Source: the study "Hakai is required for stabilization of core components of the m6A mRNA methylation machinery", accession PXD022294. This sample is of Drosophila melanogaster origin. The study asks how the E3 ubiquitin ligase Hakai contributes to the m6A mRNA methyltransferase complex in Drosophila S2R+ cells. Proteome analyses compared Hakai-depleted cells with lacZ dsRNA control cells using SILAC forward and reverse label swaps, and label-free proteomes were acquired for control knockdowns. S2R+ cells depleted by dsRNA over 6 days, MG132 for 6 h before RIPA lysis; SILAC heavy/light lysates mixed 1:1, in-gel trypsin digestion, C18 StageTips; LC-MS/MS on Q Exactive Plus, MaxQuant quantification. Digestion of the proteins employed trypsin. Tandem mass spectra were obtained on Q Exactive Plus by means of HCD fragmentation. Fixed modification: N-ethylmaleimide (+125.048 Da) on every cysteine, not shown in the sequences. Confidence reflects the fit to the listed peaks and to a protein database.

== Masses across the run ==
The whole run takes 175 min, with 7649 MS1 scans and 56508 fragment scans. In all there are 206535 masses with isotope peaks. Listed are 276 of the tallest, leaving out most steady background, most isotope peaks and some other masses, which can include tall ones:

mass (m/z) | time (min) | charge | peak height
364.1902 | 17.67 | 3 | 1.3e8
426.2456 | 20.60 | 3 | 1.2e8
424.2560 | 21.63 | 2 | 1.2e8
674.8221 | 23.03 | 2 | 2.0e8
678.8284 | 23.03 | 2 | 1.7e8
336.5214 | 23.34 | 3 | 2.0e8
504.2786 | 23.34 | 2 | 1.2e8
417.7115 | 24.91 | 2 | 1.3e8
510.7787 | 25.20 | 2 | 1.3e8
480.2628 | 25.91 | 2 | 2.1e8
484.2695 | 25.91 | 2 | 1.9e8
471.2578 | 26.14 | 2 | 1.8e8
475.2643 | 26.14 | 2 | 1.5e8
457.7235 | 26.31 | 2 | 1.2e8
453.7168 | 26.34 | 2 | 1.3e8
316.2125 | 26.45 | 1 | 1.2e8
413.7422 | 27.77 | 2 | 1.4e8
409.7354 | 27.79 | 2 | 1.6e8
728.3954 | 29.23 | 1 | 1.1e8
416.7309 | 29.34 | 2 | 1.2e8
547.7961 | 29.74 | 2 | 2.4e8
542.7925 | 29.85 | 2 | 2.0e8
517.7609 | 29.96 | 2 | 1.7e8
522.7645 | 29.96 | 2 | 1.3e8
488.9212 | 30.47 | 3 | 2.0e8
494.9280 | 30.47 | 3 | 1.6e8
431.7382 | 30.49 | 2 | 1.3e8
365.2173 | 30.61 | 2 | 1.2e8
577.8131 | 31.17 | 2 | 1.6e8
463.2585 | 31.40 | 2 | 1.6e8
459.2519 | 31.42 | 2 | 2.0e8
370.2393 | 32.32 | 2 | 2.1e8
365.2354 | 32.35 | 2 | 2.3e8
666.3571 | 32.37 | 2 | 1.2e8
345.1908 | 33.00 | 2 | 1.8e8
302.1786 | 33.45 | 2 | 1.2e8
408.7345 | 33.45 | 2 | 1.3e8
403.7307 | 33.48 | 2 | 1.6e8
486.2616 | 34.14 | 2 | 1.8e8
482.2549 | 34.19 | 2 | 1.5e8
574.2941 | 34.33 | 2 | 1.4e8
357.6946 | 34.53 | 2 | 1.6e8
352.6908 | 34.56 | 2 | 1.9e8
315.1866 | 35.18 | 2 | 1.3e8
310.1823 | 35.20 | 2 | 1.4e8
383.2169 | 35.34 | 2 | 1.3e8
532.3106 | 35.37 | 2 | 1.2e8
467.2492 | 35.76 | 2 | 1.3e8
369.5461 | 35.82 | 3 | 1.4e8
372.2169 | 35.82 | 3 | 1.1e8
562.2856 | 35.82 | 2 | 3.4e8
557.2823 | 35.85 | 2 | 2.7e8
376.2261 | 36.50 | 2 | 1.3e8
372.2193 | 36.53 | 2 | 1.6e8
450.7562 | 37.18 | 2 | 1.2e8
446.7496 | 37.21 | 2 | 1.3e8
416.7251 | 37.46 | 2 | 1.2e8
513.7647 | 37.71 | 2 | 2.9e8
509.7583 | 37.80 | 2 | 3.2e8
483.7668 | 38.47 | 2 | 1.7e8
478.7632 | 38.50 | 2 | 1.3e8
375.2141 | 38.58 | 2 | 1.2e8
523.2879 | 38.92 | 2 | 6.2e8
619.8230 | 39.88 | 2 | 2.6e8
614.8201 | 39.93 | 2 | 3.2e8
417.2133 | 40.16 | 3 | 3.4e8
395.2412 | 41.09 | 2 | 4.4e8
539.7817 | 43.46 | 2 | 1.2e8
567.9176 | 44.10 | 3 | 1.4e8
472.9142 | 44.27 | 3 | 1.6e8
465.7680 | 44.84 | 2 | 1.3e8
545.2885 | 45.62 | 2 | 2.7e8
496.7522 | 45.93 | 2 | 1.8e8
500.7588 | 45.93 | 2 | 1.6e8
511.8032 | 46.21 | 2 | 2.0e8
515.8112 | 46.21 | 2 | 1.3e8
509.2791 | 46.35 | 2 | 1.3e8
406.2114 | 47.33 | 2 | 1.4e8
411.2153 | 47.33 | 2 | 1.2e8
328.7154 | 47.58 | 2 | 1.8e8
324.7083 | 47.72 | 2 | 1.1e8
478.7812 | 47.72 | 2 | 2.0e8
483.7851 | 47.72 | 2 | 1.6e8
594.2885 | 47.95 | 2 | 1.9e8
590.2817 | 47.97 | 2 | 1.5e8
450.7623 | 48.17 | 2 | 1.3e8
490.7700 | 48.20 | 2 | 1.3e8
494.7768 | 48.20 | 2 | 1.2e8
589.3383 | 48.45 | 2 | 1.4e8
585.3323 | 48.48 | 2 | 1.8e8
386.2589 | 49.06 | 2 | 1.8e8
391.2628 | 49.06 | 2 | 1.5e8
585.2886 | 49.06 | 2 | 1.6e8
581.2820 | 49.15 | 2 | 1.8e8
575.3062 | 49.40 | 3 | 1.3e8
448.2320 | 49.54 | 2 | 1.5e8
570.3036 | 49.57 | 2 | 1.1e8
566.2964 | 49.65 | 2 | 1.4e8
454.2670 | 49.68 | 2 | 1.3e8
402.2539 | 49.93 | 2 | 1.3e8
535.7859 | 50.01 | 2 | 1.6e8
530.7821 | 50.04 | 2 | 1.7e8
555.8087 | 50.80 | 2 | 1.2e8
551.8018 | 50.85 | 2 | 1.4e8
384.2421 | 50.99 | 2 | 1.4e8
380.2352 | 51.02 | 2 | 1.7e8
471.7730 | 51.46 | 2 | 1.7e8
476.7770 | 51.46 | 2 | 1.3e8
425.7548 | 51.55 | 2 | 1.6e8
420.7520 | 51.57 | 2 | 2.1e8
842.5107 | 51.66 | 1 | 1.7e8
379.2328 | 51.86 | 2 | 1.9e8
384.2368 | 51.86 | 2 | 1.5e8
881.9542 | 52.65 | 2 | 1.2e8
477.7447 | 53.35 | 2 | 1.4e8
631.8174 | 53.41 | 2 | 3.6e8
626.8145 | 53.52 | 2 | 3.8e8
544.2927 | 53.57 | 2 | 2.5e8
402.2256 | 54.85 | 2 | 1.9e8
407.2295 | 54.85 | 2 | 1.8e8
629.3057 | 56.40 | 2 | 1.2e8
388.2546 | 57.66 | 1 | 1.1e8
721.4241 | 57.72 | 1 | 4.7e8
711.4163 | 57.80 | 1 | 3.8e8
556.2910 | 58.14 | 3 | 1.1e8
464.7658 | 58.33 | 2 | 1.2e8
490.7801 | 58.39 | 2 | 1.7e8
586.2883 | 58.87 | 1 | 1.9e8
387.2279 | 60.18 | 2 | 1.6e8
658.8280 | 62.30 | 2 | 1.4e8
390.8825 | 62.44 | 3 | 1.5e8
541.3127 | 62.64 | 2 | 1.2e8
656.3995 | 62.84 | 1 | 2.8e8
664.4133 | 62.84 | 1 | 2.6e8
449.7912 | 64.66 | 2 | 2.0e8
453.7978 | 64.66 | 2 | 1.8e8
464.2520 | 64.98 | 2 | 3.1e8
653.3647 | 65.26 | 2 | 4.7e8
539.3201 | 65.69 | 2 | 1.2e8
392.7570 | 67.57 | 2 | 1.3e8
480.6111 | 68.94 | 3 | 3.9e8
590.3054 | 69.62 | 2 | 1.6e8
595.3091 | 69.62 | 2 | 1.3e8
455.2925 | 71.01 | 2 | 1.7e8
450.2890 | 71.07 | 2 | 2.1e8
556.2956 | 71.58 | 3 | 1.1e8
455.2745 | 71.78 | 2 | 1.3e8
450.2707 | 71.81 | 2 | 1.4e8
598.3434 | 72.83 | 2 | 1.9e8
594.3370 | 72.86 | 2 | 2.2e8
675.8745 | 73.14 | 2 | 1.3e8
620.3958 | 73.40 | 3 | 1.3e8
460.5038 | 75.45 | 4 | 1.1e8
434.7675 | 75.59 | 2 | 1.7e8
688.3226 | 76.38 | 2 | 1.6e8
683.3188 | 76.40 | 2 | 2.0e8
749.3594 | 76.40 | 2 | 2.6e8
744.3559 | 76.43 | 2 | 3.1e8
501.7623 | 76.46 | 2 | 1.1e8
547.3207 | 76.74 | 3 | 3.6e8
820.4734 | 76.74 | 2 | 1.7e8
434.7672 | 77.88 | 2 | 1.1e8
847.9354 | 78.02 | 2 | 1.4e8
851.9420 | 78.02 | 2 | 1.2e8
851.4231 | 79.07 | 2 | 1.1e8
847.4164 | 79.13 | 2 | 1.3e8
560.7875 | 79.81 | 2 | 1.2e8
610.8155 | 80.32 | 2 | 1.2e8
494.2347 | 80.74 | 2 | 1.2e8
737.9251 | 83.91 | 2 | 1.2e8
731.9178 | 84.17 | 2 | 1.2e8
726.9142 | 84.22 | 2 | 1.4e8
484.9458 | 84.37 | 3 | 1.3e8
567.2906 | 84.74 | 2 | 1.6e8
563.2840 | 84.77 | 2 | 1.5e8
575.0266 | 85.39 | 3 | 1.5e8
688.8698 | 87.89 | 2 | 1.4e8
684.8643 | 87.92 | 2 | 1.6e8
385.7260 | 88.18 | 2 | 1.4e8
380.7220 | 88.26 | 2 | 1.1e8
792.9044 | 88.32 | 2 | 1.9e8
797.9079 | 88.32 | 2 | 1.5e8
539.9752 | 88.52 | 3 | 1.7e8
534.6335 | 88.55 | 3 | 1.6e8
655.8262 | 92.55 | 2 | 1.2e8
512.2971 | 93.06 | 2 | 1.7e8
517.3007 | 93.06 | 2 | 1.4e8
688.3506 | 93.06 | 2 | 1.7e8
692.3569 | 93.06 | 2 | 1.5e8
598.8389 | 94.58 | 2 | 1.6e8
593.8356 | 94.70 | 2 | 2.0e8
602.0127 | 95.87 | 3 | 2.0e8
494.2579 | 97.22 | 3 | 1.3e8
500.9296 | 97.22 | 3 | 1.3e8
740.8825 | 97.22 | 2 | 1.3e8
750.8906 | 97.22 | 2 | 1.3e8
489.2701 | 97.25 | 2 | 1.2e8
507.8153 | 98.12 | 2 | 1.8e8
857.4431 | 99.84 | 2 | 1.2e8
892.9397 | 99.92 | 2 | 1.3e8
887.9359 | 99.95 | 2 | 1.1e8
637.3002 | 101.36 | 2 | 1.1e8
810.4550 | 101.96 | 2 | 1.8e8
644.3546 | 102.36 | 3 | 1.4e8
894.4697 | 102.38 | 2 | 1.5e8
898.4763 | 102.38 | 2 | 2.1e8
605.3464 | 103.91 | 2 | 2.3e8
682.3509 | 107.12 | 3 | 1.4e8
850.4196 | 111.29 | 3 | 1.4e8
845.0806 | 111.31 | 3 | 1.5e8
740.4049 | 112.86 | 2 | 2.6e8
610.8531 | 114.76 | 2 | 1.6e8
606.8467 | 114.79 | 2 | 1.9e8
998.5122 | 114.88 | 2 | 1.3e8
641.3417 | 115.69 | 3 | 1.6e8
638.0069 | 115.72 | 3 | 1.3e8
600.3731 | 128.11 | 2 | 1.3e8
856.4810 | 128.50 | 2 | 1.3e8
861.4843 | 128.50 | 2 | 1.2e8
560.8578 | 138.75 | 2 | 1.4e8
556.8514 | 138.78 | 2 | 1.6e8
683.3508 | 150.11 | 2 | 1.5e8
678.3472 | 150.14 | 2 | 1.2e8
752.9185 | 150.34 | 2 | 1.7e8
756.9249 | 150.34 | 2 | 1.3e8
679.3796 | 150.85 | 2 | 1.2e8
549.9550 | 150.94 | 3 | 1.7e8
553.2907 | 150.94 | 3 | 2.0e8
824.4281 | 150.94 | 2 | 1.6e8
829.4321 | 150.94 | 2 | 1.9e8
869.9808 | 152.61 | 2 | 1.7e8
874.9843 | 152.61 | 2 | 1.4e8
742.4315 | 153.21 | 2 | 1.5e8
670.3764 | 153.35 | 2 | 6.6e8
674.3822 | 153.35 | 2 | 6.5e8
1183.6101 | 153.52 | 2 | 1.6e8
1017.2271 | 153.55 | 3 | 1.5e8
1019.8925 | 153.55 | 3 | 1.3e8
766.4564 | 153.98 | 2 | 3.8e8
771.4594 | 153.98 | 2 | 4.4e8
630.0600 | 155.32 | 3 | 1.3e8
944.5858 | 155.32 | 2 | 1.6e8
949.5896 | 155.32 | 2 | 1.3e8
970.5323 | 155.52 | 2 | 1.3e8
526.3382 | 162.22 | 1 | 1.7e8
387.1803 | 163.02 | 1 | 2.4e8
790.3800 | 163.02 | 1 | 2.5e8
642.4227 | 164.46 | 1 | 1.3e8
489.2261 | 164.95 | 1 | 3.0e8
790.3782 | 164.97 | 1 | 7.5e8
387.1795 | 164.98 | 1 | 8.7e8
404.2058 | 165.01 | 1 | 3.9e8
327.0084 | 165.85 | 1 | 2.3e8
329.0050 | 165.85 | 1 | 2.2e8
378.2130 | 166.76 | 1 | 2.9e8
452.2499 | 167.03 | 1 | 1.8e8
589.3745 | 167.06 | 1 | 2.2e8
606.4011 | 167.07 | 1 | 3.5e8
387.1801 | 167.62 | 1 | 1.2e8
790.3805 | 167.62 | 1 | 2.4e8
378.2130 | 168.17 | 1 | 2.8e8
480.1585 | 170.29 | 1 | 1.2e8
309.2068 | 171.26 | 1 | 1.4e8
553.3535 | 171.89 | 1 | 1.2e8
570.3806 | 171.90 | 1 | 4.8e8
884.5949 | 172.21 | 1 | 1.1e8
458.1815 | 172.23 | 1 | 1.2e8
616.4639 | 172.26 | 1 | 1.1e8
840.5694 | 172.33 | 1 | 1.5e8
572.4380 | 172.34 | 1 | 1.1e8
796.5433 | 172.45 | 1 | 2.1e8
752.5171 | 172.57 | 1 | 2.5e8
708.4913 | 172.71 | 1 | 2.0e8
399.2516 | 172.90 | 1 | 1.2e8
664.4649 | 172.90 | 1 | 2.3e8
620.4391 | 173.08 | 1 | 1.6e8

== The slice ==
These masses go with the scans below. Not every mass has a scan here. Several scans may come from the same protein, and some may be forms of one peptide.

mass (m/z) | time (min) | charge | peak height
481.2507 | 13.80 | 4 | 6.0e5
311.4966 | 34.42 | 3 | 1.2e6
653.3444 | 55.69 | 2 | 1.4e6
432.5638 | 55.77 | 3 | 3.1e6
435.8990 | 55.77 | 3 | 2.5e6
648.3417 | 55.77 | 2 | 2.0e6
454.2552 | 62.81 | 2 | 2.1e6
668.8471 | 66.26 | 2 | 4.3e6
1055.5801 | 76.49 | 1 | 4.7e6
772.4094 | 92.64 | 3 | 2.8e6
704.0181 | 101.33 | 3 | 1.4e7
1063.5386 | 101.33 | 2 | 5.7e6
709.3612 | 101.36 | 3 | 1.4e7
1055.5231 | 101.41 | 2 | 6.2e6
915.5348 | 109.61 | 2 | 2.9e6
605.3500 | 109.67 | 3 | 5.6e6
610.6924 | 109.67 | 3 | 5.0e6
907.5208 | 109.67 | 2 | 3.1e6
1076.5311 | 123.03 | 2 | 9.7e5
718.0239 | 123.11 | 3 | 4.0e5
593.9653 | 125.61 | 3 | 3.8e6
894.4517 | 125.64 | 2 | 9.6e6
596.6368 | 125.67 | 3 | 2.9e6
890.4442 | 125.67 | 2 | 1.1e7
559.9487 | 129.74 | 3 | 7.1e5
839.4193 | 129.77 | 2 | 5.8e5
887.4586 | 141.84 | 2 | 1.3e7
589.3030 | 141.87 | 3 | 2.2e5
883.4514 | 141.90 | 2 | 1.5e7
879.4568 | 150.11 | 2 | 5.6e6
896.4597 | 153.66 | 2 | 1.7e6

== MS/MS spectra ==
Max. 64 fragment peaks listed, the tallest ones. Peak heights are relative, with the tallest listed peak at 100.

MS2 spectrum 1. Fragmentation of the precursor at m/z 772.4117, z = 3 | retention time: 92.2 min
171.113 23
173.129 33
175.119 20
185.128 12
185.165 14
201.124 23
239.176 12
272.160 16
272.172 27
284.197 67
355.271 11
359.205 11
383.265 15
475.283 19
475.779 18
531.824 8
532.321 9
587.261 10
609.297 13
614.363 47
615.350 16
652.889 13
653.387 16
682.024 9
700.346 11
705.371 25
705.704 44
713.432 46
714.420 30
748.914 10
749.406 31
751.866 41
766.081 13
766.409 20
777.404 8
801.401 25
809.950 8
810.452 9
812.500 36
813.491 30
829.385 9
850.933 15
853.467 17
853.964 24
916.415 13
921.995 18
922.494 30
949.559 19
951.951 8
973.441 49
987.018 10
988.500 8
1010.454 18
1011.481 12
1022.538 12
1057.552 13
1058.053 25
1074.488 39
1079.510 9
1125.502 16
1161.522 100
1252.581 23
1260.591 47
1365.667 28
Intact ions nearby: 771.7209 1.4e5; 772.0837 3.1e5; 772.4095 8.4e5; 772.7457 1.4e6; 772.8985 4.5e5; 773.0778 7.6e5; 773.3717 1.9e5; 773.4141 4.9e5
Rank 1: no reliable match

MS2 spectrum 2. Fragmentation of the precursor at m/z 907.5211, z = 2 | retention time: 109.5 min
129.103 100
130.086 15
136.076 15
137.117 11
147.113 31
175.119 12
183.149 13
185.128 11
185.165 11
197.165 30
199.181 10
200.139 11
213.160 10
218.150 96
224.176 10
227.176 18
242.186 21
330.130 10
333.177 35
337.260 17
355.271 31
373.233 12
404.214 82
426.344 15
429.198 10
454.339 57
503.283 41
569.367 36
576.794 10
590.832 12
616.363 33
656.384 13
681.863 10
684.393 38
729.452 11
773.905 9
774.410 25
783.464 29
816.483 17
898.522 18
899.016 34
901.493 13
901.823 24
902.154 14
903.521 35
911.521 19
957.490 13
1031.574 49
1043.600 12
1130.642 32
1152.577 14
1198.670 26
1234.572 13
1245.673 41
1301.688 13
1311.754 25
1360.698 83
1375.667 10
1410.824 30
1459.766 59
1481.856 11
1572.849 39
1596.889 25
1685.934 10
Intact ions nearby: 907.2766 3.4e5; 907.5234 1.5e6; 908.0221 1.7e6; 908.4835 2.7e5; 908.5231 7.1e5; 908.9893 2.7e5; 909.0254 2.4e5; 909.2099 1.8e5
Rank 1: KLLVDDVQSSLLVADAK
Conf.: confident
Fragment ions:
ion	m/z
y1	147.113
y2	218.150
y3	333.177
y4	404.214
y5	503.283
y6	616.363
y7	729.452
y8	816.483
y9	903.521
y10	1031.574
y11	1130.642
y12	1245.673
y13	1360.698
y14	1459.766
y15	1572.849
y16	1685.934
b2	242.186
b3	355.271
b4	454.339
b5	569.367
b6	684.393
b7	783.464
b8	911.521
b11	1198.670
b12	1311.754
b12^2+	656.384
b13	1410.824
b14	1481.856
b15	1596.889
y1-H2O	129.103
y1-NH3	130.086
y2-H2O	200.139
b2-H2O	224.176
b3-H2O	337.260
b11-H2O^2+	590.832
a4	426.344
internal LV-CO	185.165
internal LL-CO	199.181
internal LV	213.160
internal LL	227.176
internal VDD	330.130
internal VDDV	429.198

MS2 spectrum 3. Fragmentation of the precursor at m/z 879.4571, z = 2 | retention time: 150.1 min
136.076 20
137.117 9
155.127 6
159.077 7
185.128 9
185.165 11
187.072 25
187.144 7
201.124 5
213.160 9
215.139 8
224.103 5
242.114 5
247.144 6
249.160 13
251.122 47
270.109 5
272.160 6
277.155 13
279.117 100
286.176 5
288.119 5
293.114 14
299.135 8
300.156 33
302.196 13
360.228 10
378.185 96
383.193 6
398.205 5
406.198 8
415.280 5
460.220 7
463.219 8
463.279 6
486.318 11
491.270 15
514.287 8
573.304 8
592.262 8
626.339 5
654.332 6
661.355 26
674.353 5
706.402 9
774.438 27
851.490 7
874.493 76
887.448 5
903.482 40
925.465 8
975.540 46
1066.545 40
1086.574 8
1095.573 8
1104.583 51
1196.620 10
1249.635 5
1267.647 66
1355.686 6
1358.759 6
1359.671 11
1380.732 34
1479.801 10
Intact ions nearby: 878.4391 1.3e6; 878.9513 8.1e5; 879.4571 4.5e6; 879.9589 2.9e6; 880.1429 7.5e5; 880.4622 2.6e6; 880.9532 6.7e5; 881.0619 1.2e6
Rank 1: MFVLYETPAGYAIFK[+8.0142]
Conf.: confident
Fragment ions:
ion	m/z
y1	155.127
y2	302.196
y3	415.280
y4	486.318
y6	706.402
y8	874.493
y9	975.540
y10	1104.583
y11	1267.647
y12	1380.732
y13	1479.801
b2	279.117
b3	378.185
b4	491.270
b5	654.332
y1-H2O	137.117
y10-H2O	1086.574
y11-H2O	1249.635
a2	251.122
a5	626.339
internal AI	185.128
internal VL-CO	185.165
internal VL	213.160
internal FV	247.144
internal LY-CO	249.160
internal LY	277.155
internal YE	293.114
internal FVL	360.228
internal LYE	406.198
internal PAGYA	460.220
internal PAGYAI	573.304
imm(Y)	136.076

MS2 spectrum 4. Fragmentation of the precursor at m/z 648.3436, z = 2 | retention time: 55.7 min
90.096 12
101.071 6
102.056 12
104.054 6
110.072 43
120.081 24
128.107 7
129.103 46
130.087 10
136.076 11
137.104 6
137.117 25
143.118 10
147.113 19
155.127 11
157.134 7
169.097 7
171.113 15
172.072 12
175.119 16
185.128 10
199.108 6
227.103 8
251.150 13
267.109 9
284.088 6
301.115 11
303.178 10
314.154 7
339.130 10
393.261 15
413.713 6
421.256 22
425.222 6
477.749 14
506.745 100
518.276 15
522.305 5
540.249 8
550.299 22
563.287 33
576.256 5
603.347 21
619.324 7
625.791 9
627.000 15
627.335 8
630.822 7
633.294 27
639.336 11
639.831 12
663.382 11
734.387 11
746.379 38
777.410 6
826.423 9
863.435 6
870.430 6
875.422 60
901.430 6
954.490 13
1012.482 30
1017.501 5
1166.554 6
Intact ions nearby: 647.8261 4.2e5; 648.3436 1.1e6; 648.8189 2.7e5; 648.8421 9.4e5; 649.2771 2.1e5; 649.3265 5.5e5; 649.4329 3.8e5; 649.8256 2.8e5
Rank 1: GLLHELSNEGAR
Conf.: confident
Fragment ions:
ion	m/z
y1	175.119
y3	303.178
y6	633.294
y7	746.379
y8	875.422
y9	1012.482
y9^2+	506.745
y10^2+	563.287
b2	171.113
b4	421.256
b5	550.299
b6	663.382
a2	143.118
a4	393.261
a5	522.305
precursor-H2O^2+	639.336
precursor-NH3^2+	639.831
internal LH	251.150
internal HE	267.109
internal NEG	301.115
imm(E)	102.056
imm(H)	110.072

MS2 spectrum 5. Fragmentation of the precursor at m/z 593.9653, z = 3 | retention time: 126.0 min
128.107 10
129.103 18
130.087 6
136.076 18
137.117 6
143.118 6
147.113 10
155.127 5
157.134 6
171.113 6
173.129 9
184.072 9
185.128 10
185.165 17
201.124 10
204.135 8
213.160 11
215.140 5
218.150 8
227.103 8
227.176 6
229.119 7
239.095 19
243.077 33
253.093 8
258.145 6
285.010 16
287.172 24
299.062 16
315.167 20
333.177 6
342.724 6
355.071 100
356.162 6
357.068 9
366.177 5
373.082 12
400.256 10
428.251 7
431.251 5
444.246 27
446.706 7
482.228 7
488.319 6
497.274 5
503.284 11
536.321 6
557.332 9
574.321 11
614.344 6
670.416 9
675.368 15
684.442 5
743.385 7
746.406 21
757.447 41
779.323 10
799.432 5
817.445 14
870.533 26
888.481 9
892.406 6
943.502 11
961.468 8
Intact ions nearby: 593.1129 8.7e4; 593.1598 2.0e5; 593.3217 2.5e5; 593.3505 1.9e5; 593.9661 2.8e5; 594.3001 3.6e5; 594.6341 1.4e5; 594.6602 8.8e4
Rank 1: FNDTTEALAAATAAVEGK
Conf.: confident
Fragment ions:
ion	m/z
y1	147.113
y2	204.135
y3	333.177
y5	503.284
y6	574.321
y7	675.368
y8	746.406
y9	817.445
y10	888.481
b7	779.323
b8	892.406
y1-H2O	129.103
y1-NH3	130.087
y3-H2O	315.167
y9-H2O	799.432

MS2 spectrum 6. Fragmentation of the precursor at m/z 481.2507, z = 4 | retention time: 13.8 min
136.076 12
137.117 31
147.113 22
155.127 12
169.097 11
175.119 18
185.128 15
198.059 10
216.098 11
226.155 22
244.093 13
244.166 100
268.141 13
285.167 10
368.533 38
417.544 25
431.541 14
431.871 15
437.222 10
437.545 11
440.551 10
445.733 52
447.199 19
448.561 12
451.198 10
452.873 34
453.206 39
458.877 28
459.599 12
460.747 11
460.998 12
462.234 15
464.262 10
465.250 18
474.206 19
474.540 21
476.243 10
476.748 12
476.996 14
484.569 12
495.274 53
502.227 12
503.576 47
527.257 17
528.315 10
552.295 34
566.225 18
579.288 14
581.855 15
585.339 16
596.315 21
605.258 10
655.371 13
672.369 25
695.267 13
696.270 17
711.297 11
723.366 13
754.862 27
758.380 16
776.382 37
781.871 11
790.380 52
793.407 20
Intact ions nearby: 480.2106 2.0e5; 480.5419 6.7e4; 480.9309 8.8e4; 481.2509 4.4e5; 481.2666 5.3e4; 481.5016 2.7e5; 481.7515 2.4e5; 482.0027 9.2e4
Rank 1: SRLNRPQHNM[+15.9949]SGGGAVPK
Conf.: confident
Fragment ions:
ion	m/z
y1	147.113
y2	244.166
y6	528.315
y7	585.339
y8	672.369
b8^2+	495.274
b9^2+	552.295
b9^3+	368.533
b10^3+	417.544
b13^3+	484.569
b14^2+	754.862
b14^3+	503.576
b15^2+	790.380
b15^3+	527.257
y2-H2O	226.155
b15-NH3^2+	781.871
precursor-CH4SO^4+	465.250
precursor-H2O^4+	476.748
precursor-NH3^4+	476.996
Probable second peptide in the scan: QRPVDM[+15.9949]EDM[+15.9949]ER/3 at m/z 479.88, with y1 175.119, b2 285.167, y3 451.198, y4 566.225, b5 596.315, y5 695.267

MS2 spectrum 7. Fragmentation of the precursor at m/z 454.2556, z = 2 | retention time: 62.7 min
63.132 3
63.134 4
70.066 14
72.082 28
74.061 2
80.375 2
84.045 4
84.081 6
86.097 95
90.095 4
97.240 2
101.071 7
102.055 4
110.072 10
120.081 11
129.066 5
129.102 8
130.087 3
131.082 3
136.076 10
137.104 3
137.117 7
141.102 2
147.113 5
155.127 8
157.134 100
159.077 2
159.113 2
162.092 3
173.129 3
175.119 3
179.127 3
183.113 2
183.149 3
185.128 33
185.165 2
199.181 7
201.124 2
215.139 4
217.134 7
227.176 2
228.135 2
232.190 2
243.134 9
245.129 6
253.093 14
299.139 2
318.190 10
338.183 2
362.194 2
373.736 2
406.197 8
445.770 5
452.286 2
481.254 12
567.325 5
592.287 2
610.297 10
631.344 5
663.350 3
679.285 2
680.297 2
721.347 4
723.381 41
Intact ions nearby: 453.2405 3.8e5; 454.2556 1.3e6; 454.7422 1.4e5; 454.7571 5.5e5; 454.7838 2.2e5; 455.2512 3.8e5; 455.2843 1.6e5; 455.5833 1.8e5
Rank 1: AILEYYK[+8.0142]
Conf.: confident
Fragment ions:
ion	m/z
y1	155.127
y2	318.190
y3	481.254
y4	610.297
y5	723.381
y5^2+	362.194
b2	185.128
y1-H2O	137.117
y4-H2O	592.287
a2	157.134
internal IL-CO	199.181
internal LE-CO	215.139
internal IL	227.176
internal LE	243.134
internal LEY	406.197
imm(E-H2O)	84.045
imm(L/I)	86.097
imm(E)	102.055
imm(Y)	136.076

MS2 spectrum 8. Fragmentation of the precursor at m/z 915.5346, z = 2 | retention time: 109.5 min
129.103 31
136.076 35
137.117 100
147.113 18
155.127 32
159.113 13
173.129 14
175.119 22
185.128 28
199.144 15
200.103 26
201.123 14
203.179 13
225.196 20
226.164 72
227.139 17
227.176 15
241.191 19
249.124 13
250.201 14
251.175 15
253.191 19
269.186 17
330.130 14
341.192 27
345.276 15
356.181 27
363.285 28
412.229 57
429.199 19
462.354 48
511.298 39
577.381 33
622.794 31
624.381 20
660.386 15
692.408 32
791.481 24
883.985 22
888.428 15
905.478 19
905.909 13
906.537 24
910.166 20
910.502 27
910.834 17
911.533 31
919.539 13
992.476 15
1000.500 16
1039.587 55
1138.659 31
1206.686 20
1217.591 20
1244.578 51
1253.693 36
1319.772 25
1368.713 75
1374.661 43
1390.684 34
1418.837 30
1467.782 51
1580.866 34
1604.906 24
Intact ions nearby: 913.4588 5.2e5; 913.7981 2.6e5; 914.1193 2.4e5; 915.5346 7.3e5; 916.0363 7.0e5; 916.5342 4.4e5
Rank 1: K[+8.0142]LLVDDVQSSLLVADAK[+8.0142]
Conf.: confident
Fragment ions:
ion	m/z
y1	155.127
y2	226.164
y3	341.192
y4	412.229
y5	511.298
y6	624.381
y9	911.533
y10	1039.587
y11	1138.659
y12	1253.693
y13	1368.713
y14	1467.782
y15	1580.866
b2	250.201
b3	363.285
b4	462.354
b5	577.381
b6	692.408
b7	791.481
b8	919.539
b11	1206.686
b12	1319.772
b12^2+	660.386
b13	1418.837
b15	1604.906
y1-H2O	137.117
b3-H2O	345.276
internal SL-CO	173.129
internal SL	201.123
internal LL	227.176
internal VDD	330.130
internal VDDV	429.199

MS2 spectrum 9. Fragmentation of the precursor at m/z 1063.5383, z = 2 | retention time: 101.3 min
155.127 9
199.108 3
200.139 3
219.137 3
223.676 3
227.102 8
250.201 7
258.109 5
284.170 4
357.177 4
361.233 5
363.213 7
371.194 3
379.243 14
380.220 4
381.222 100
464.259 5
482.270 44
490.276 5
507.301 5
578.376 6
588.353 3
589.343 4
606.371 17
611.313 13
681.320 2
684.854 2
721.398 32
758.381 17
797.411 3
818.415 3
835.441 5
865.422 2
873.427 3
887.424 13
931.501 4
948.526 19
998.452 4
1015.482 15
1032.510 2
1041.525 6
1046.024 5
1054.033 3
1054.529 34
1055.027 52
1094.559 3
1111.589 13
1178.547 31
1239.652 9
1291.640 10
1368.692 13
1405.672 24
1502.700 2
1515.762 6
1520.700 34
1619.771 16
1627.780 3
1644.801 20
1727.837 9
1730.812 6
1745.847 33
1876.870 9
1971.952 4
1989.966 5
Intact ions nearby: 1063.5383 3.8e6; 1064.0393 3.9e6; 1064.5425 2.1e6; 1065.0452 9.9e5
Rank 1: K[+8.0142]LEQVDNLYQEFETPEK[+8.0142]
Conf.: confident
Fragment ions:
ion	m/z
y1	155.127
y2	284.170
y3	381.222
y4	482.270
y5	611.313
y6	758.381
y7	887.424
y8	1015.482
y9	1178.547
y10	1291.640
y11	1405.672
y12	1520.700
y13	1619.771
y15	1876.870
y16	1989.966
b2	250.201
b3	379.243
b4	507.301
b5	606.371
b6	721.398
b7	835.441
b8	948.526
b9	1111.589
b10	1239.652
b11	1368.692
b11^2+	684.854
b12	1515.762
b13	1644.801
b14	1745.847
b14^2+	873.427
b16	1971.952
y3-H2O	363.213
y4-H2O	464.259
y8-NH3	998.452
y12-H2O	1502.700
y14-NH3	1730.812
b3-H2O	361.233
b4-NH3	490.276
b5-NH3	589.343
b7-NH3	818.415
b8-NH3	931.501
b9-NH3	1094.559
b13-NH3	1627.780
b14-H2O	1727.837
a5	578.376
precursor-H2O^2+	1054.529
precursor-NH3^2+	1055.027
internal TP	199.108
internal PE	227.102
internal EQ	258.109
internal EQV	357.177
internal LEQ	371.194

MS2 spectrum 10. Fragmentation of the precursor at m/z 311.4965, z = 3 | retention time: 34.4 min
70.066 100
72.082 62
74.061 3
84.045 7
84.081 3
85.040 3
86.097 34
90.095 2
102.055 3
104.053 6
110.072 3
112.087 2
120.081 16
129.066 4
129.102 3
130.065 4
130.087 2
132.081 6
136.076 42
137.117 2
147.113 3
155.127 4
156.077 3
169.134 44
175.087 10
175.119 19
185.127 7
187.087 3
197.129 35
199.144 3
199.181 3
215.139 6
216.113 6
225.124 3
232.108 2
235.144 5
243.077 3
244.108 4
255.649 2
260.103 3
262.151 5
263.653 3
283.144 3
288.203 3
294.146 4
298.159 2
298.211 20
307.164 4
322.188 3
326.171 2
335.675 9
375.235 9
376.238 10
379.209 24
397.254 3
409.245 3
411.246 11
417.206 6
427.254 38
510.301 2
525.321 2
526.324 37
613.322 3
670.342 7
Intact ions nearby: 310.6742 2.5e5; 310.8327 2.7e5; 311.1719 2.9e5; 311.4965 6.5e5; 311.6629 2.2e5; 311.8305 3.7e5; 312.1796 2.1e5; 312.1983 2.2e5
Rank 1: none found

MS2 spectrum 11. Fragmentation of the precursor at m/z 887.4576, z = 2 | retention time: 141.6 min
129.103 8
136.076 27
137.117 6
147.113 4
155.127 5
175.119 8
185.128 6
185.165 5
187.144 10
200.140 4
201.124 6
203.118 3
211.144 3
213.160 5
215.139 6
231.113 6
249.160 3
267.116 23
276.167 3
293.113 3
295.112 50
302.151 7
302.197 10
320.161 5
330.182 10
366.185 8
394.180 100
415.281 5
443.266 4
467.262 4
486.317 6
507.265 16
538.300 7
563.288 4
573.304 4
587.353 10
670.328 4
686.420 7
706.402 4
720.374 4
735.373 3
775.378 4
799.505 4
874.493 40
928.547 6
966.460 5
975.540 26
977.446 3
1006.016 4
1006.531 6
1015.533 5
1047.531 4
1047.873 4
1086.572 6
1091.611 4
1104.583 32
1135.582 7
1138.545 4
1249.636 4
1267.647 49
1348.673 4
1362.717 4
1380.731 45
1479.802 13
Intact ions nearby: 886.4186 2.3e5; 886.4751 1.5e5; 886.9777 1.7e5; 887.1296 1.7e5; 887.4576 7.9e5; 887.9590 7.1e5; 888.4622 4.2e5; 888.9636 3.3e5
Relative to scan 3, this peptide measures about 16.00 Da heavier. Recurring here: scan 3's y4, y6, y8, y9, y10, y11, y12 and y13. Moved by the same mass: scan 3's b2 to 295.112, b3 to 394.180, b4 to 507.265, b5 to 670.328.
Rank 1: M[+15.9949]FVLYETPAGYAIFK[+8.0142]
Conf.: confident
Fragment ions:
ion	m/z
y1	155.127
y2	302.197
y3	415.281
y4	486.317
y6	706.402
y8	874.493
y9	975.540
y10	1104.583
y11	1267.647
y12	1380.731
y13	1479.802
b2	295.112
b3	394.180
b4	507.265
b5	670.328
y1-H2O	137.117
y10-H2O	1086.572
y11-H2O	1249.636
y12-H2O	1362.717
b2-CH4SO	231.113
b3-CH4SO	330.182
b4-CH4SO	443.266
b6-CH4SO	735.373
a2	267.116
a3	366.185
internal AI	185.128
internal VL-CO	185.165
internal VL	213.160
internal YE	293.113
internal PAGYAI	573.304
imm(Y)	136.076

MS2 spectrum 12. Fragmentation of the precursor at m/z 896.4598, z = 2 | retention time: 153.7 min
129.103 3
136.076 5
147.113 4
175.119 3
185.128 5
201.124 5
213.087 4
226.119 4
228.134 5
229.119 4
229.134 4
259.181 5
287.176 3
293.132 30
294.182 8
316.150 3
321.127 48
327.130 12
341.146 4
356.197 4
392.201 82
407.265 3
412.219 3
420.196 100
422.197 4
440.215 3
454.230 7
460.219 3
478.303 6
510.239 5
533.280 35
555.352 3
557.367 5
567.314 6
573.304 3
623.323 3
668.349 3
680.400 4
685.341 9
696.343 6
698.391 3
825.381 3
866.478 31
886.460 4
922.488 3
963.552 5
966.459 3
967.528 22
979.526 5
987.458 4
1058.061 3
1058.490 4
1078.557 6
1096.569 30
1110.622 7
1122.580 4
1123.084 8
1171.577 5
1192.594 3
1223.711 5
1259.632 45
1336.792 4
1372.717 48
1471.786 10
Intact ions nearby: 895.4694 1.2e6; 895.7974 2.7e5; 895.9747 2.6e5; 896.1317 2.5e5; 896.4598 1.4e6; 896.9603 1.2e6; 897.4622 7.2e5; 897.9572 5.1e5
Rank 1: [+42.0106]-MFVLYETPAGYAIFK
Conf.: confident
Fragment ions:
ion	m/z
y1	147.113
y2	294.182
y3	407.265
y4	478.303
y6	698.391
y8	866.478
y9	967.528
y10	1096.569
y11	1259.632
y12	1372.717
y13	1471.786
b2	321.127
b3	420.196
b4	533.280
b5	696.343
b6	825.381
y1-H2O	129.103
y10-H2O	1078.557
a2	293.132
a3	392.201
a5	668.349
internal AI	185.128
internal PAG	226.119
internal PAGYA	460.219
internal PAGYAI	573.304
imm(Y)	136.076

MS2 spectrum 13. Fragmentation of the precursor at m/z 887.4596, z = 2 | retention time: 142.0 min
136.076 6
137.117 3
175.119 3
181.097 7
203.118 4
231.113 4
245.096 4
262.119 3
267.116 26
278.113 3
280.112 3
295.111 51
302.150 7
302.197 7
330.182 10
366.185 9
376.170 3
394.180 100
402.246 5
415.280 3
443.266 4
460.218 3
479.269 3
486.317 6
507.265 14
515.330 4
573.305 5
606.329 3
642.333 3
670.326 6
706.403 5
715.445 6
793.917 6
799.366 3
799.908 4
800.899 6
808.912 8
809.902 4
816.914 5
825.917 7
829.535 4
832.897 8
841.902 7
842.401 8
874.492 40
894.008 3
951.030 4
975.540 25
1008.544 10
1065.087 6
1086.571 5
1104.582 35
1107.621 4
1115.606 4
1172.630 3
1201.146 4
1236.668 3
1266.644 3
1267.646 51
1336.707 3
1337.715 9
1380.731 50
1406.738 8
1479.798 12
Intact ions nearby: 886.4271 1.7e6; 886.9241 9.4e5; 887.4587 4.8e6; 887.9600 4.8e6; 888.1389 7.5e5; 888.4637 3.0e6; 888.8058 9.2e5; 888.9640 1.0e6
The same precursor as scan 11 and at about the same time. The peaks in common include scan 11's y4, y6, y8, y9, y10, y11, y12 and y13.
Rank 1: M[+15.9949]FVLYETPAGYAIFK[+8.0142]
Conf.: confident
Fragment ions:
ion	m/z
y2	302.197
y3	415.280
y4	486.317
y6	706.403
y8	874.492
y9	975.540
y10	1104.582
y11	1267.646
y12	1380.731
y13	1479.798
b2	295.111
b3	394.180
b4	507.265
b5	670.326
b6	799.366
y1-H2O	137.117
y9-H2O^2+	479.269
y10-H2O	1086.571
b2-CH4SO	231.113
b3-CH4SO	330.182
b3-H2O	376.170
b4-CH4SO	443.266
b5-CH4SO	606.329
a2	267.116
a3	366.185
a5	642.333
internal PAGYA	460.218
internal PAGYAI	573.305
imm(Y)	136.076

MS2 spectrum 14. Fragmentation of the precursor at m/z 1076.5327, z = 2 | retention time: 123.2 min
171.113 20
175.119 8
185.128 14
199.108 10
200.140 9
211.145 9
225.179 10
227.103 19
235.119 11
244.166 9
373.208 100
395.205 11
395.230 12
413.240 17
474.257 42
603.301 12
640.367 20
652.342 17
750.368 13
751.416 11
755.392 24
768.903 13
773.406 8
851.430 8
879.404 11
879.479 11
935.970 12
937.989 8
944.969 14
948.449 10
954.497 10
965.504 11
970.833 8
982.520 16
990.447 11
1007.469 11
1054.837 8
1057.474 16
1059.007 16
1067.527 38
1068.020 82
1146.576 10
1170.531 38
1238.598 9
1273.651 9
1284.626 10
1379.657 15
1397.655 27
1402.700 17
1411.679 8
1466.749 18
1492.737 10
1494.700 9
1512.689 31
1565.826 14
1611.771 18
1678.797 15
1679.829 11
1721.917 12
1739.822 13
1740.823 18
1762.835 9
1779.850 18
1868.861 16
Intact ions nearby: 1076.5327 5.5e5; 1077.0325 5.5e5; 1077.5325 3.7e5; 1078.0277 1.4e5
Rank 1: [+42.0106]-KLEQVDNLYQEFETPEK
Conf.: probable
Fragment ions:
ion	m/z
y3	373.208
y4	474.257
y5	603.301
y6	750.368
y7	879.404
y8	1007.469
y9	1170.531
y11	1397.655
y12	1512.689
y13	1611.771
y14	1739.822
y15	1868.861
b1	171.113
b3	413.240
b5	640.367
b6	755.392
b8	982.520
b10	1273.651
b11	1402.700
b13	1678.797
b14	1779.850
y8-NH3	990.447
y11-H2O	1379.657
b3-H2O	395.230
b7-H2O	851.430
b8-NH3	965.504
b14-NH3	1762.835
precursor-H2O^2+	1067.527
precursor-NH3^2+	1068.020
internal TP	199.108
internal PE	227.103
y14 M+1	1740.823

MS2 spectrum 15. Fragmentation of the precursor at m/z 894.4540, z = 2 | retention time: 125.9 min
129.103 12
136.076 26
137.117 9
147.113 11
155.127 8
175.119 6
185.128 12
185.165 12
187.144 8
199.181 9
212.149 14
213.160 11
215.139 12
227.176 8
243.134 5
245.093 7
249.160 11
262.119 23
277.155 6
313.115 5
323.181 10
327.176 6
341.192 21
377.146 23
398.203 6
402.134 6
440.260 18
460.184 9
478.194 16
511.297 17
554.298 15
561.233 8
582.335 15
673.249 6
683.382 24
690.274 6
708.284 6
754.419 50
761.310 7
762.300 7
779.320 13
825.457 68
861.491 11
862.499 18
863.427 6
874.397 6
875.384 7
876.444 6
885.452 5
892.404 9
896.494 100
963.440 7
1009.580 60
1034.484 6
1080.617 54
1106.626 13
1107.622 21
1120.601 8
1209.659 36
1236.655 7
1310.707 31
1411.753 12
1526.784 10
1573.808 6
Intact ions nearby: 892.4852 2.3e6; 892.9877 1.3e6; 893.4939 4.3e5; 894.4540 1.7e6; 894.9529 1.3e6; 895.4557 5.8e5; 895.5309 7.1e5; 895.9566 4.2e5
Relative to scan 5, the neutral mass is about 8.02 Da heavier. The peaks in common include scan 5's b7 and b8. Shifted by that mass: that scan's y1 to 155.127, y2 to 212.149, y3 to 341.192, y5 to 511.297, y6 to 582.335.
Rank 1: FNDTTEALAAATAAVEGK[+8.0142]
Conf.: confident
Fragment ions:
ion	m/z
y1	155.127
y2	212.149
y3	341.192
y4	440.260
y5	511.297
y6	582.335
y7	683.382
y8	754.419
y9	825.457
y10	896.494
y11	1009.580
y12	1080.617
y13	1209.659
y14	1310.707
y15	1411.753
y16	1526.784
b2	262.119
b3	377.146
b4	478.194
b6	708.284
b7	779.320
b8	892.404
b9	963.440
b10	1034.484
y1-H2O	137.117
y3-H2O	323.181
b2-NH3	245.093
b4-H2O	460.184
b5-H2O	561.233
b6-H2O	690.274
b7-H2O	761.310
b7-NH3	762.300
b8-H2O	874.397
b8-NH3	875.384
precursor-H2O^2+	885.452
internal AL	185.128

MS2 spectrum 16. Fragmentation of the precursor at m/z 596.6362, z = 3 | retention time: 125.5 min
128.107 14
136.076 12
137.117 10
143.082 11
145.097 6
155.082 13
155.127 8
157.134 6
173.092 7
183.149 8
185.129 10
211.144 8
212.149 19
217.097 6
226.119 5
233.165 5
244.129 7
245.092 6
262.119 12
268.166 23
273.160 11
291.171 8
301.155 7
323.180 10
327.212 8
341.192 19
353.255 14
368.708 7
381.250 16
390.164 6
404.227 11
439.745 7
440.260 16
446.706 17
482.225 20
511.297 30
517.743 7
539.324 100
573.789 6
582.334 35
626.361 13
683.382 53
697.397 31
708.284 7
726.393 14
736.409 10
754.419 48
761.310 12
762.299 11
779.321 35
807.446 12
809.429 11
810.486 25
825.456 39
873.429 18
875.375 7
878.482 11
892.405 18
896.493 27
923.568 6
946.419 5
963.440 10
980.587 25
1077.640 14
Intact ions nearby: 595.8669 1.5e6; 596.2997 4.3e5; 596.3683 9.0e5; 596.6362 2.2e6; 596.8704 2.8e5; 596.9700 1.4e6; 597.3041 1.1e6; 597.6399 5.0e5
The same neutral mass as scan 15, at another charge and at about the same time. The peaks in common include that scan's y3, y4, y5, y6, y7, y8, y9 and y10.
Rank 1: FNDTTEALAAATAAVEGK[+8.0142]
Conf.: confident
Fragment ions:
ion	m/z
y1	155.127
y2	212.149
y3	341.192
y4	440.260
y5	511.297
y6	582.334
y7	683.382
y8	754.419
y9	825.456
y10	896.493
b2	262.119
b6	708.284
b7	779.321
b8	892.405
b9	963.440
y1-H2O	137.117
y3-H2O	323.180
y8-H2O	736.409
y8-H2O^2+	368.708
y9-H2O	807.446
y9-H2O^2+	404.227
y10-H2O	878.482
y10-H2O^2+	439.745
b2-NH3	245.092
b7-H2O	761.310
b7-NH3	762.299
b8-NH3	875.375
b9-NH3	946.419
internal AA	143.082
internal AT-CO	145.097
internal AT-H2O	155.082
internal AL-CO	157.134
internal AT	173.092
internal AL	185.129
internal AAT-H2O	226.119
internal AAT	244.129

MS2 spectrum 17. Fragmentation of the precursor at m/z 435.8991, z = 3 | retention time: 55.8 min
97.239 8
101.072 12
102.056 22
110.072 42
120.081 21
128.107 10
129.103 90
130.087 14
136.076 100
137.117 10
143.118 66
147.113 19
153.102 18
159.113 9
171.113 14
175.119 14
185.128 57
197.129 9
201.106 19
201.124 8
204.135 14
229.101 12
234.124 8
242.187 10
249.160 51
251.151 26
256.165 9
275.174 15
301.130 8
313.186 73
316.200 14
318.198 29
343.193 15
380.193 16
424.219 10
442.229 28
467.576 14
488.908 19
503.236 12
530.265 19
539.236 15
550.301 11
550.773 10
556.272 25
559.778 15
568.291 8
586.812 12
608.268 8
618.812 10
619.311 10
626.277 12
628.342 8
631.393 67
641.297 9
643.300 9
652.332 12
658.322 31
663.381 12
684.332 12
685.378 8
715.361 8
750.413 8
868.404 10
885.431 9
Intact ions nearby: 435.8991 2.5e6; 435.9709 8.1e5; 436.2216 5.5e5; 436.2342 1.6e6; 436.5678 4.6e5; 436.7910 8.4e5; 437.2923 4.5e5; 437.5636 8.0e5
Against scan 4, the neutral mass is about 10.00 Da heavier. The peaks in common include that scan's b2, b5 and b6. Moved by the same mass, divided by the ion's charge: scan 4's y1 to 185.128, y3 to 313.186, y6 to 643.300, y8 to 885.431, y10^2+ to 568.291.
Rank 1: GLLHELSNEGAR[+10.0083]
Conf.: confident
Fragment ions:
ion	m/z
y1	185.128
y2	256.165
y3	313.186
y4	442.229
y5	556.272
y6	643.300
y8	885.431
y10^2+	568.291
b2	171.113
b5	550.301
b6	663.381
b7	750.413
y4-H2O	424.219
y6-NH3	626.277
y8-NH3	868.404
y9-NH3^2+	503.236
y10-NH3^2+	559.778
b2-H2O	153.102
a2	143.118
internal LHE	380.193
imm(E)	102.056
imm(H)	110.072

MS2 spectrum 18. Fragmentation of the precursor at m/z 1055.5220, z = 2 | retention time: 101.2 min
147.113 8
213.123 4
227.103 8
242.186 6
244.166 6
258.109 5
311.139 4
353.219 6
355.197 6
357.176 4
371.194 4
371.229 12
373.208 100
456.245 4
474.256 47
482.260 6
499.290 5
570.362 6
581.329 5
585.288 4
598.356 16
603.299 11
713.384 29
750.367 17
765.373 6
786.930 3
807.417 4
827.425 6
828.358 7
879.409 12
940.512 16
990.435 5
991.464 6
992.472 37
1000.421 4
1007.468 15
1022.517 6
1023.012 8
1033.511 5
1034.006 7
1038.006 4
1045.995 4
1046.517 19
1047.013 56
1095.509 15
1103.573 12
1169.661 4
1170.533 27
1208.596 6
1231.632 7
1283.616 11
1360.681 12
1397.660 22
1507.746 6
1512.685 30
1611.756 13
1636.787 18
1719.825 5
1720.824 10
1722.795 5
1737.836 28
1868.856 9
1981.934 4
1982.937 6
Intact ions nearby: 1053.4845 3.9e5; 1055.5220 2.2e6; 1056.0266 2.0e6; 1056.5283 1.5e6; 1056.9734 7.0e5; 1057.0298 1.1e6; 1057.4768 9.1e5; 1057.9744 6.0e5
Compared with scan 14, this peptide measures about 42.02 Da lighter. Shared peaks include that scan's y6, y7, y8, y9, y11, y12, y13 and y15. Moved by the same mass: scan 14's b5 to 598.356, b6 to 713.384, b8 to 940.512, b10 to 1231.632, b11 to 1360.681.
Rank 1: KLEQVDNLYQEFETPEK
Conf.: confident
Fragment ions:
ion	m/z
y1	147.113
y3	373.208
y4	474.256
y5	603.299
y6	750.367
y7	879.409
y8	1007.468
y9	1170.533
y10	1283.616
y11	1397.660
y12	1512.685
y13	1611.756
y15	1868.856
y16	1981.934
b2	242.186
b3	371.229
b4	499.290
b5	598.356
b6	713.384
b7	827.425
b8	940.512
b9	1103.573
b10	1231.632
b11	1360.681
b12	1507.746
b13	1636.787
b14	1737.836
y3-H2O	355.197
y4-H2O	456.245
y5-H2O	585.288
y8-NH3	990.435
y14-NH3	1722.795
b3-H2O	353.219
b4-NH3	482.260
b5-NH3	581.329
b14-H2O	1719.825
a5	570.362
precursor-H2O^2+	1046.517
precursor-NH3^2+	1047.013
internal PE	227.103
internal EQ	258.109
internal EQV	357.176
internal LEQ	371.194
y16 M+1	1982.937

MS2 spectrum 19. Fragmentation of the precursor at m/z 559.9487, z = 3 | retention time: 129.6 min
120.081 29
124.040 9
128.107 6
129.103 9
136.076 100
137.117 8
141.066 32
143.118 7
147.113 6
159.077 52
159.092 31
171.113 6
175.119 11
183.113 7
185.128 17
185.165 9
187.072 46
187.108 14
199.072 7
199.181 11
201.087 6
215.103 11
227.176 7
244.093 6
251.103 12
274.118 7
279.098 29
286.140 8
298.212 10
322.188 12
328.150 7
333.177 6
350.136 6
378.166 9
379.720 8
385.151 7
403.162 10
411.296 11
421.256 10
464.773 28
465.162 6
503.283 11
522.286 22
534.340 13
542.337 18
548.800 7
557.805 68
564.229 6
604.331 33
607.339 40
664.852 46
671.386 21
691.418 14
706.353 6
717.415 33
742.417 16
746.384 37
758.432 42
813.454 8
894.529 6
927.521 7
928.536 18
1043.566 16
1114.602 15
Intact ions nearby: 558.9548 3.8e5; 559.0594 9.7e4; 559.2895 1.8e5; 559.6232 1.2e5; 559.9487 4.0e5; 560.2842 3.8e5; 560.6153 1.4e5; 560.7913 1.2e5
Rank 1: GEYDVADGISHLVFR
Conf.: confident
Fragment ions:
ion	m/z
y1	175.119
y2	322.188
y3	421.256
y4	534.340
y6	758.432
y6^2+	379.720
y8	928.536
y8^2+	464.773
y9	1043.566
y9^2+	522.286
y10	1114.602
y10^2+	557.805
y11^2+	607.339
y12^2+	664.852
y13^2+	746.384
b2	187.072
b3	350.136
b4	465.162
b5	564.229
y10-H2O^2+	548.800
a2	159.077
internal VA-CO	143.118
internal VA	171.113
internal DV-CO	187.108
internal DV	215.103
internal ADG	244.093
internal YD-CO	251.103
internal YD	279.098
internal DVA	286.140
internal YDV	378.166
imm(F)	120.081
imm(Y)	136.076

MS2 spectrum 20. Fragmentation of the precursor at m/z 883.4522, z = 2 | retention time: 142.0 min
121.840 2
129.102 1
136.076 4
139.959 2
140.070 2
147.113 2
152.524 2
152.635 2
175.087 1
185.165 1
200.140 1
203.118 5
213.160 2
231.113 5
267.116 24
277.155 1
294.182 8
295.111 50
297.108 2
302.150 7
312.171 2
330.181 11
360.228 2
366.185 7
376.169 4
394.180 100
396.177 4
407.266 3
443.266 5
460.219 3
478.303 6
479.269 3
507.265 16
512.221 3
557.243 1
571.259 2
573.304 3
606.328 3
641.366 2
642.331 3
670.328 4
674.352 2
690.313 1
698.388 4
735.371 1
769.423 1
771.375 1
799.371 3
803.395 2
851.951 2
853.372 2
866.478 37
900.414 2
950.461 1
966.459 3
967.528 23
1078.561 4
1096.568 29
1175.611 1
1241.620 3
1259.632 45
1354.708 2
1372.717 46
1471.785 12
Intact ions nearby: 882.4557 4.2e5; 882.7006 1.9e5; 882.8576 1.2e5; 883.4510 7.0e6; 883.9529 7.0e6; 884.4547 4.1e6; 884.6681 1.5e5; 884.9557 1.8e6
Relative to scan 11, the neutral mass is about 8.01 Da lighter. Recurring here: scan 11's b2, b3, b4 and b5. Moved by the same mass: that scan's y1 to 147.113, y2 to 294.182, y3 to 407.266, y4 to 478.303, y6 to 698.388.
Rank 1: M[+15.9949]FVLYETPAGYAIFK
Conf.: confident
Fragment ions:
ion	m/z
y1	147.113
y2	294.182
y3	407.266
y4	478.303
y5	641.366
y6	698.388
y7	769.423
y8	866.478
y9	967.528
y10	1096.568
y11	1259.632
y12	1372.717
y13	1471.785
b2	295.111
b3	394.180
b4	507.265
b5	670.328
b6	799.371
b7	900.414
y1-H2O	129.102
y2-NH3	277.155
y10-H2O	1078.561
y11-H2O	1241.620
y12-H2O	1354.708
b2-CH4SO	231.113
b3-CH4SO	330.181
b3-H2O	376.169
b4-CH4SO	443.266
b5-CH4SO	606.328
b6-CH4SO	735.371
a2	267.116
a3	366.185
a4	479.269
a5	642.331
a6	771.375
internal VL-CO	185.165
internal VL	213.160
internal FVL	360.228
internal PAGYA	460.219
internal PAGYAI	573.304
imm(Y)	136.076

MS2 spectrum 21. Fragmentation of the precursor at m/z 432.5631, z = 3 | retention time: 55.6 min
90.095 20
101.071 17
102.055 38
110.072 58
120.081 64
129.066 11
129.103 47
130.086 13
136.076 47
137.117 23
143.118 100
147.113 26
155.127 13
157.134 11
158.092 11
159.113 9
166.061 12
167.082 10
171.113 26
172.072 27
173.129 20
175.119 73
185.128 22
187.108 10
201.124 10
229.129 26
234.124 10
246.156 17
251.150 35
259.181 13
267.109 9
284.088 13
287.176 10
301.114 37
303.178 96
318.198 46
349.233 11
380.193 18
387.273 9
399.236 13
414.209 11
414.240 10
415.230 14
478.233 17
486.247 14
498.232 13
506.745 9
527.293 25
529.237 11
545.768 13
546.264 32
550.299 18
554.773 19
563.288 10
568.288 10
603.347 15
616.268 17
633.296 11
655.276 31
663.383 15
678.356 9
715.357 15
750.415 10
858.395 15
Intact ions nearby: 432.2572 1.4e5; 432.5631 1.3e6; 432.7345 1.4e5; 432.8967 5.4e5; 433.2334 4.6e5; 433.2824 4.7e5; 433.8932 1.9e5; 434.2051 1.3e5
The same neutral mass as scan 4, at another charge and at about the same time. Recurring here: scan 4's b2, b5, b6, y1, y3, y6, y9^2+ and y10^2+.
Rank 1: GLLHELSNEGAR
Conf.: confident
Fragment ions:
ion	m/z
y1	175.119
y2	246.156
y3	303.178
y5	546.264
y6	633.296
y9^2+	506.745
y10^2+	563.288
b2	171.113
b5	550.299
b6	663.383
b7	750.415
y1-NH3	158.092
y2-NH3	229.129
y4-H2O	414.209
y5-NH3	529.237
y6-NH3	616.268
y8-NH3	858.395
y9-NH3^2+	498.232
y10-NH3^2+	554.773
a2	143.118
internal GA-CO	101.071
internal GA	129.066
internal LS-CO	173.129
internal LS	201.124
internal LH	251.150
internal HE	267.109
internal NEG	301.114
internal LHE	380.193
imm(E)	102.055
imm(H)	110.072

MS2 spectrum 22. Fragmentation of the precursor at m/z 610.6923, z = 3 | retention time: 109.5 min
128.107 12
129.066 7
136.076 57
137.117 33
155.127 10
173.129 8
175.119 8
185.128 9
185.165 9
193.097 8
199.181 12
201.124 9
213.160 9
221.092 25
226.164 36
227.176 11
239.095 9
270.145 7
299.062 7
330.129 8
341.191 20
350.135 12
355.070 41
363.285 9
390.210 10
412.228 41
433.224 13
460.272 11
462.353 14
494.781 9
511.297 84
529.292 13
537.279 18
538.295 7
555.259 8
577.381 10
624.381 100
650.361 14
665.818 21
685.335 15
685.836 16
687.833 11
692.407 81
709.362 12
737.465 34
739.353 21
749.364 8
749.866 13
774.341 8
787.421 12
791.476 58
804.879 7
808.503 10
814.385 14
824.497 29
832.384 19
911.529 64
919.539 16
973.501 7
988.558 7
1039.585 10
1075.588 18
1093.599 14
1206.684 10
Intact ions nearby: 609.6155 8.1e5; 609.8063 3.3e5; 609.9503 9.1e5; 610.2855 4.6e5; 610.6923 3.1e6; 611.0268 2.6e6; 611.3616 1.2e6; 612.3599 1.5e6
The same neutral mass as scan 8, at another charge and at about the same time. Shared peaks include that scan's y1, y2, y3, y4, y5, y6, y9 and y10.
Rank 1: K[+8.0142]LLVDDVQSSLLVADAK[+8.0142]
Conf.: confident
Fragment ions:
ion	m/z
y1	155.127
y2	226.164
y3	341.191
y4	412.228
y5	511.297
y6	624.381
y7	737.465
y8	824.497
y9	911.529
y10	1039.585
b3	363.285
b4	462.353
b5	577.381
b6	692.407
b7	791.476
b8	919.539
b8^2+	460.272
b10	1093.599
b11	1206.684
y1-H2O	137.117
b9-H2O	988.558
b9-H2O^2+	494.781
b10-H2O	1075.588
b10-H2O^2+	538.295
internal SL-CO	173.129
internal LV-CO	185.165
internal LL-CO	199.181
internal SL	201.124
internal LV	213.160
internal LL	227.176
internal VDD	330.129

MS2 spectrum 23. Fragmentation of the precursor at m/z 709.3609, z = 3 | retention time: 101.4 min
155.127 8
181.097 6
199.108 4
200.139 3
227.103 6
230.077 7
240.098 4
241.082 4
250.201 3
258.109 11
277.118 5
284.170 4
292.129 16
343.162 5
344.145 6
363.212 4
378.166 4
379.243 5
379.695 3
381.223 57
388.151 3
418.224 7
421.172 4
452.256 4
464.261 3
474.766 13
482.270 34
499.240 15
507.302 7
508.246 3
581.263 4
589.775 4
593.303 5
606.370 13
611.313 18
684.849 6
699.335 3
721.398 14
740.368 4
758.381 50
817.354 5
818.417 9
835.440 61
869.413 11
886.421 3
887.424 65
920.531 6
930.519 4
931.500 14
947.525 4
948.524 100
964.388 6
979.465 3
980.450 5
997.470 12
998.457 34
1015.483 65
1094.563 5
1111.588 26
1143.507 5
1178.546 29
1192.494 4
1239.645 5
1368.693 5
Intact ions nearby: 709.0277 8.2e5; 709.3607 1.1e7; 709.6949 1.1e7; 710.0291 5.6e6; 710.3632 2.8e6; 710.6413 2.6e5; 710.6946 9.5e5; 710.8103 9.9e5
The same neutral mass as scan 9, at another charge and at about the same time. Shared peaks include that scan's y2, y3, y4, y5, y6, y7, y8 and y9.
Rank 1: K[+8.0142]LEQVDNLYQEFETPEK[+8.0142]
Conf.: confident
Fragment ions:
ion	m/z
y1	155.127
y2	284.170
y3	381.223
y4	482.270
y5	611.313
y6	758.381
y6^2+	379.695
y7	887.424
y8	1015.483
y8^2+	508.246
y9	1178.546
y9^2+	589.775
b2	250.201
b3	379.243
b4	507.302
b5	606.370
b6	721.398
b7	835.440
b7^2+	418.224
b8	948.524
b8^2+	474.766
b9	1111.588
b10	1239.645
b11	1368.693
b11^2+	684.849
y3-H2O	363.212
y4-H2O	464.261
y5-H2O	593.303
y6-H2O	740.368
y7-H2O	869.413
y8-H2O	997.470
y8-NH3	998.457
y8-H2O^2+	499.240
y9-NH3^2+	581.263
b7-NH3	818.417
b8-H2O	930.519
b8-NH3	931.500
b9-NH3	1094.563
a8	920.531
internal TP-H2O	181.097
internal TP	199.108
internal PE	227.103
internal DN	230.077
internal EQ-H2O	240.098
internal EQ	258.109
internal EF	277.118
internal YQ	292.129
internal QVD	343.162
internal FET	378.166
internal YQE	421.172

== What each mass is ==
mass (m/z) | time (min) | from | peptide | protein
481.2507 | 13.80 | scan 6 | SRLNRPQHNM[+15.9949]SGGGAVPK | mri
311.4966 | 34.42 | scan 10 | not assigned | -
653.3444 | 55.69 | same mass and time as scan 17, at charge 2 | GLLHELSNEGAR[+10.0083] | mri
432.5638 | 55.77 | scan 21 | GLLHELSNEGAR | mri
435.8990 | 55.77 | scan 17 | GLLHELSNEGAR[+10.0083] | mri
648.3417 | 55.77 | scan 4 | GLLHELSNEGAR | mri
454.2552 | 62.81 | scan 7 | AILEYYK[+8.0142] | mri
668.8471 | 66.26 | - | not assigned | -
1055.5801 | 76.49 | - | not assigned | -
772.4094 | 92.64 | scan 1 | not assigned | -
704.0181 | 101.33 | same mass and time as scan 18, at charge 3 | KLEQVDNLYQEFETPEK | nop5
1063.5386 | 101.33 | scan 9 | K[+8.0142]LEQVDNLYQEFETPEK[+8.0142] | nop5
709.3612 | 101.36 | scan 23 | K[+8.0142]LEQVDNLYQEFETPEK[+8.0142] | nop5
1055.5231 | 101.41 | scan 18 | KLEQVDNLYQEFETPEK | nop5
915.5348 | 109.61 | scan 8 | K[+8.0142]LLVDDVQSSLLVADAK[+8.0142] | nop5
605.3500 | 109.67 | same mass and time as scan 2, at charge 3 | KLLVDDVQSSLLVADAK | nop5
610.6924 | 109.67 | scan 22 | K[+8.0142]LLVDDVQSSLLVADAK[+8.0142] | nop5
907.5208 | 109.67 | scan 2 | KLLVDDVQSSLLVADAK | nop5
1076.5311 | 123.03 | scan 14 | [+42.0106]-KLEQVDNLYQEFETPEK | nop5
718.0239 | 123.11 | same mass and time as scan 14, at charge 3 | [+42.0106]-KLEQVDNLYQEFETPEK | nop5
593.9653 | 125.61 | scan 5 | FNDTTEALAAATAAVEGK | nop5
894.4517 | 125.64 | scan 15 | FNDTTEALAAATAAVEGK[+8.0142] | nop5
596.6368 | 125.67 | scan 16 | FNDTTEALAAATAAVEGK[+8.0142] | nop5
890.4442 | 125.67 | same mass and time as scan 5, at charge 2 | FNDTTEALAAATAAVEGK | nop5
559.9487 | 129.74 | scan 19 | GEYDVADGISHLVFR | mri
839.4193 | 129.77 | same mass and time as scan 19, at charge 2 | GEYDVADGISHLVFR | mri
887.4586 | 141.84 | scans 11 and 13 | M[+15.9949]FVLYETPAGYAIFK[+8.0142] | nop5
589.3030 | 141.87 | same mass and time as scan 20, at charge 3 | M[+15.9949]FVLYETPAGYAIFK | nop5
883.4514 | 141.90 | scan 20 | M[+15.9949]FVLYETPAGYAIFK | nop5
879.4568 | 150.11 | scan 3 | MFVLYETPAGYAIFK[+8.0142] | nop5
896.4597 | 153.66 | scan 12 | [+42.0106]-MFVLYETPAGYAIFK | nop5

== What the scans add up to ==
- Scans 2, 3, 5, 8, 9, 11, 12, 13, 14, 15, 16, 18, 20, 22 and 23: 4 peptides of Nucleolar protein 58 (nop5, Q9VM69). These scans cover residues 1-15, 21-37, 50-67 and 78-94 of its 511 residues.
- Scans 4, 6, 7, 17, 19 and 21: 4 peptides of AT10158p (mri, Q0E8K5). These scans cover residues 51-68, 139-160 and 198-209 of its 439 residues.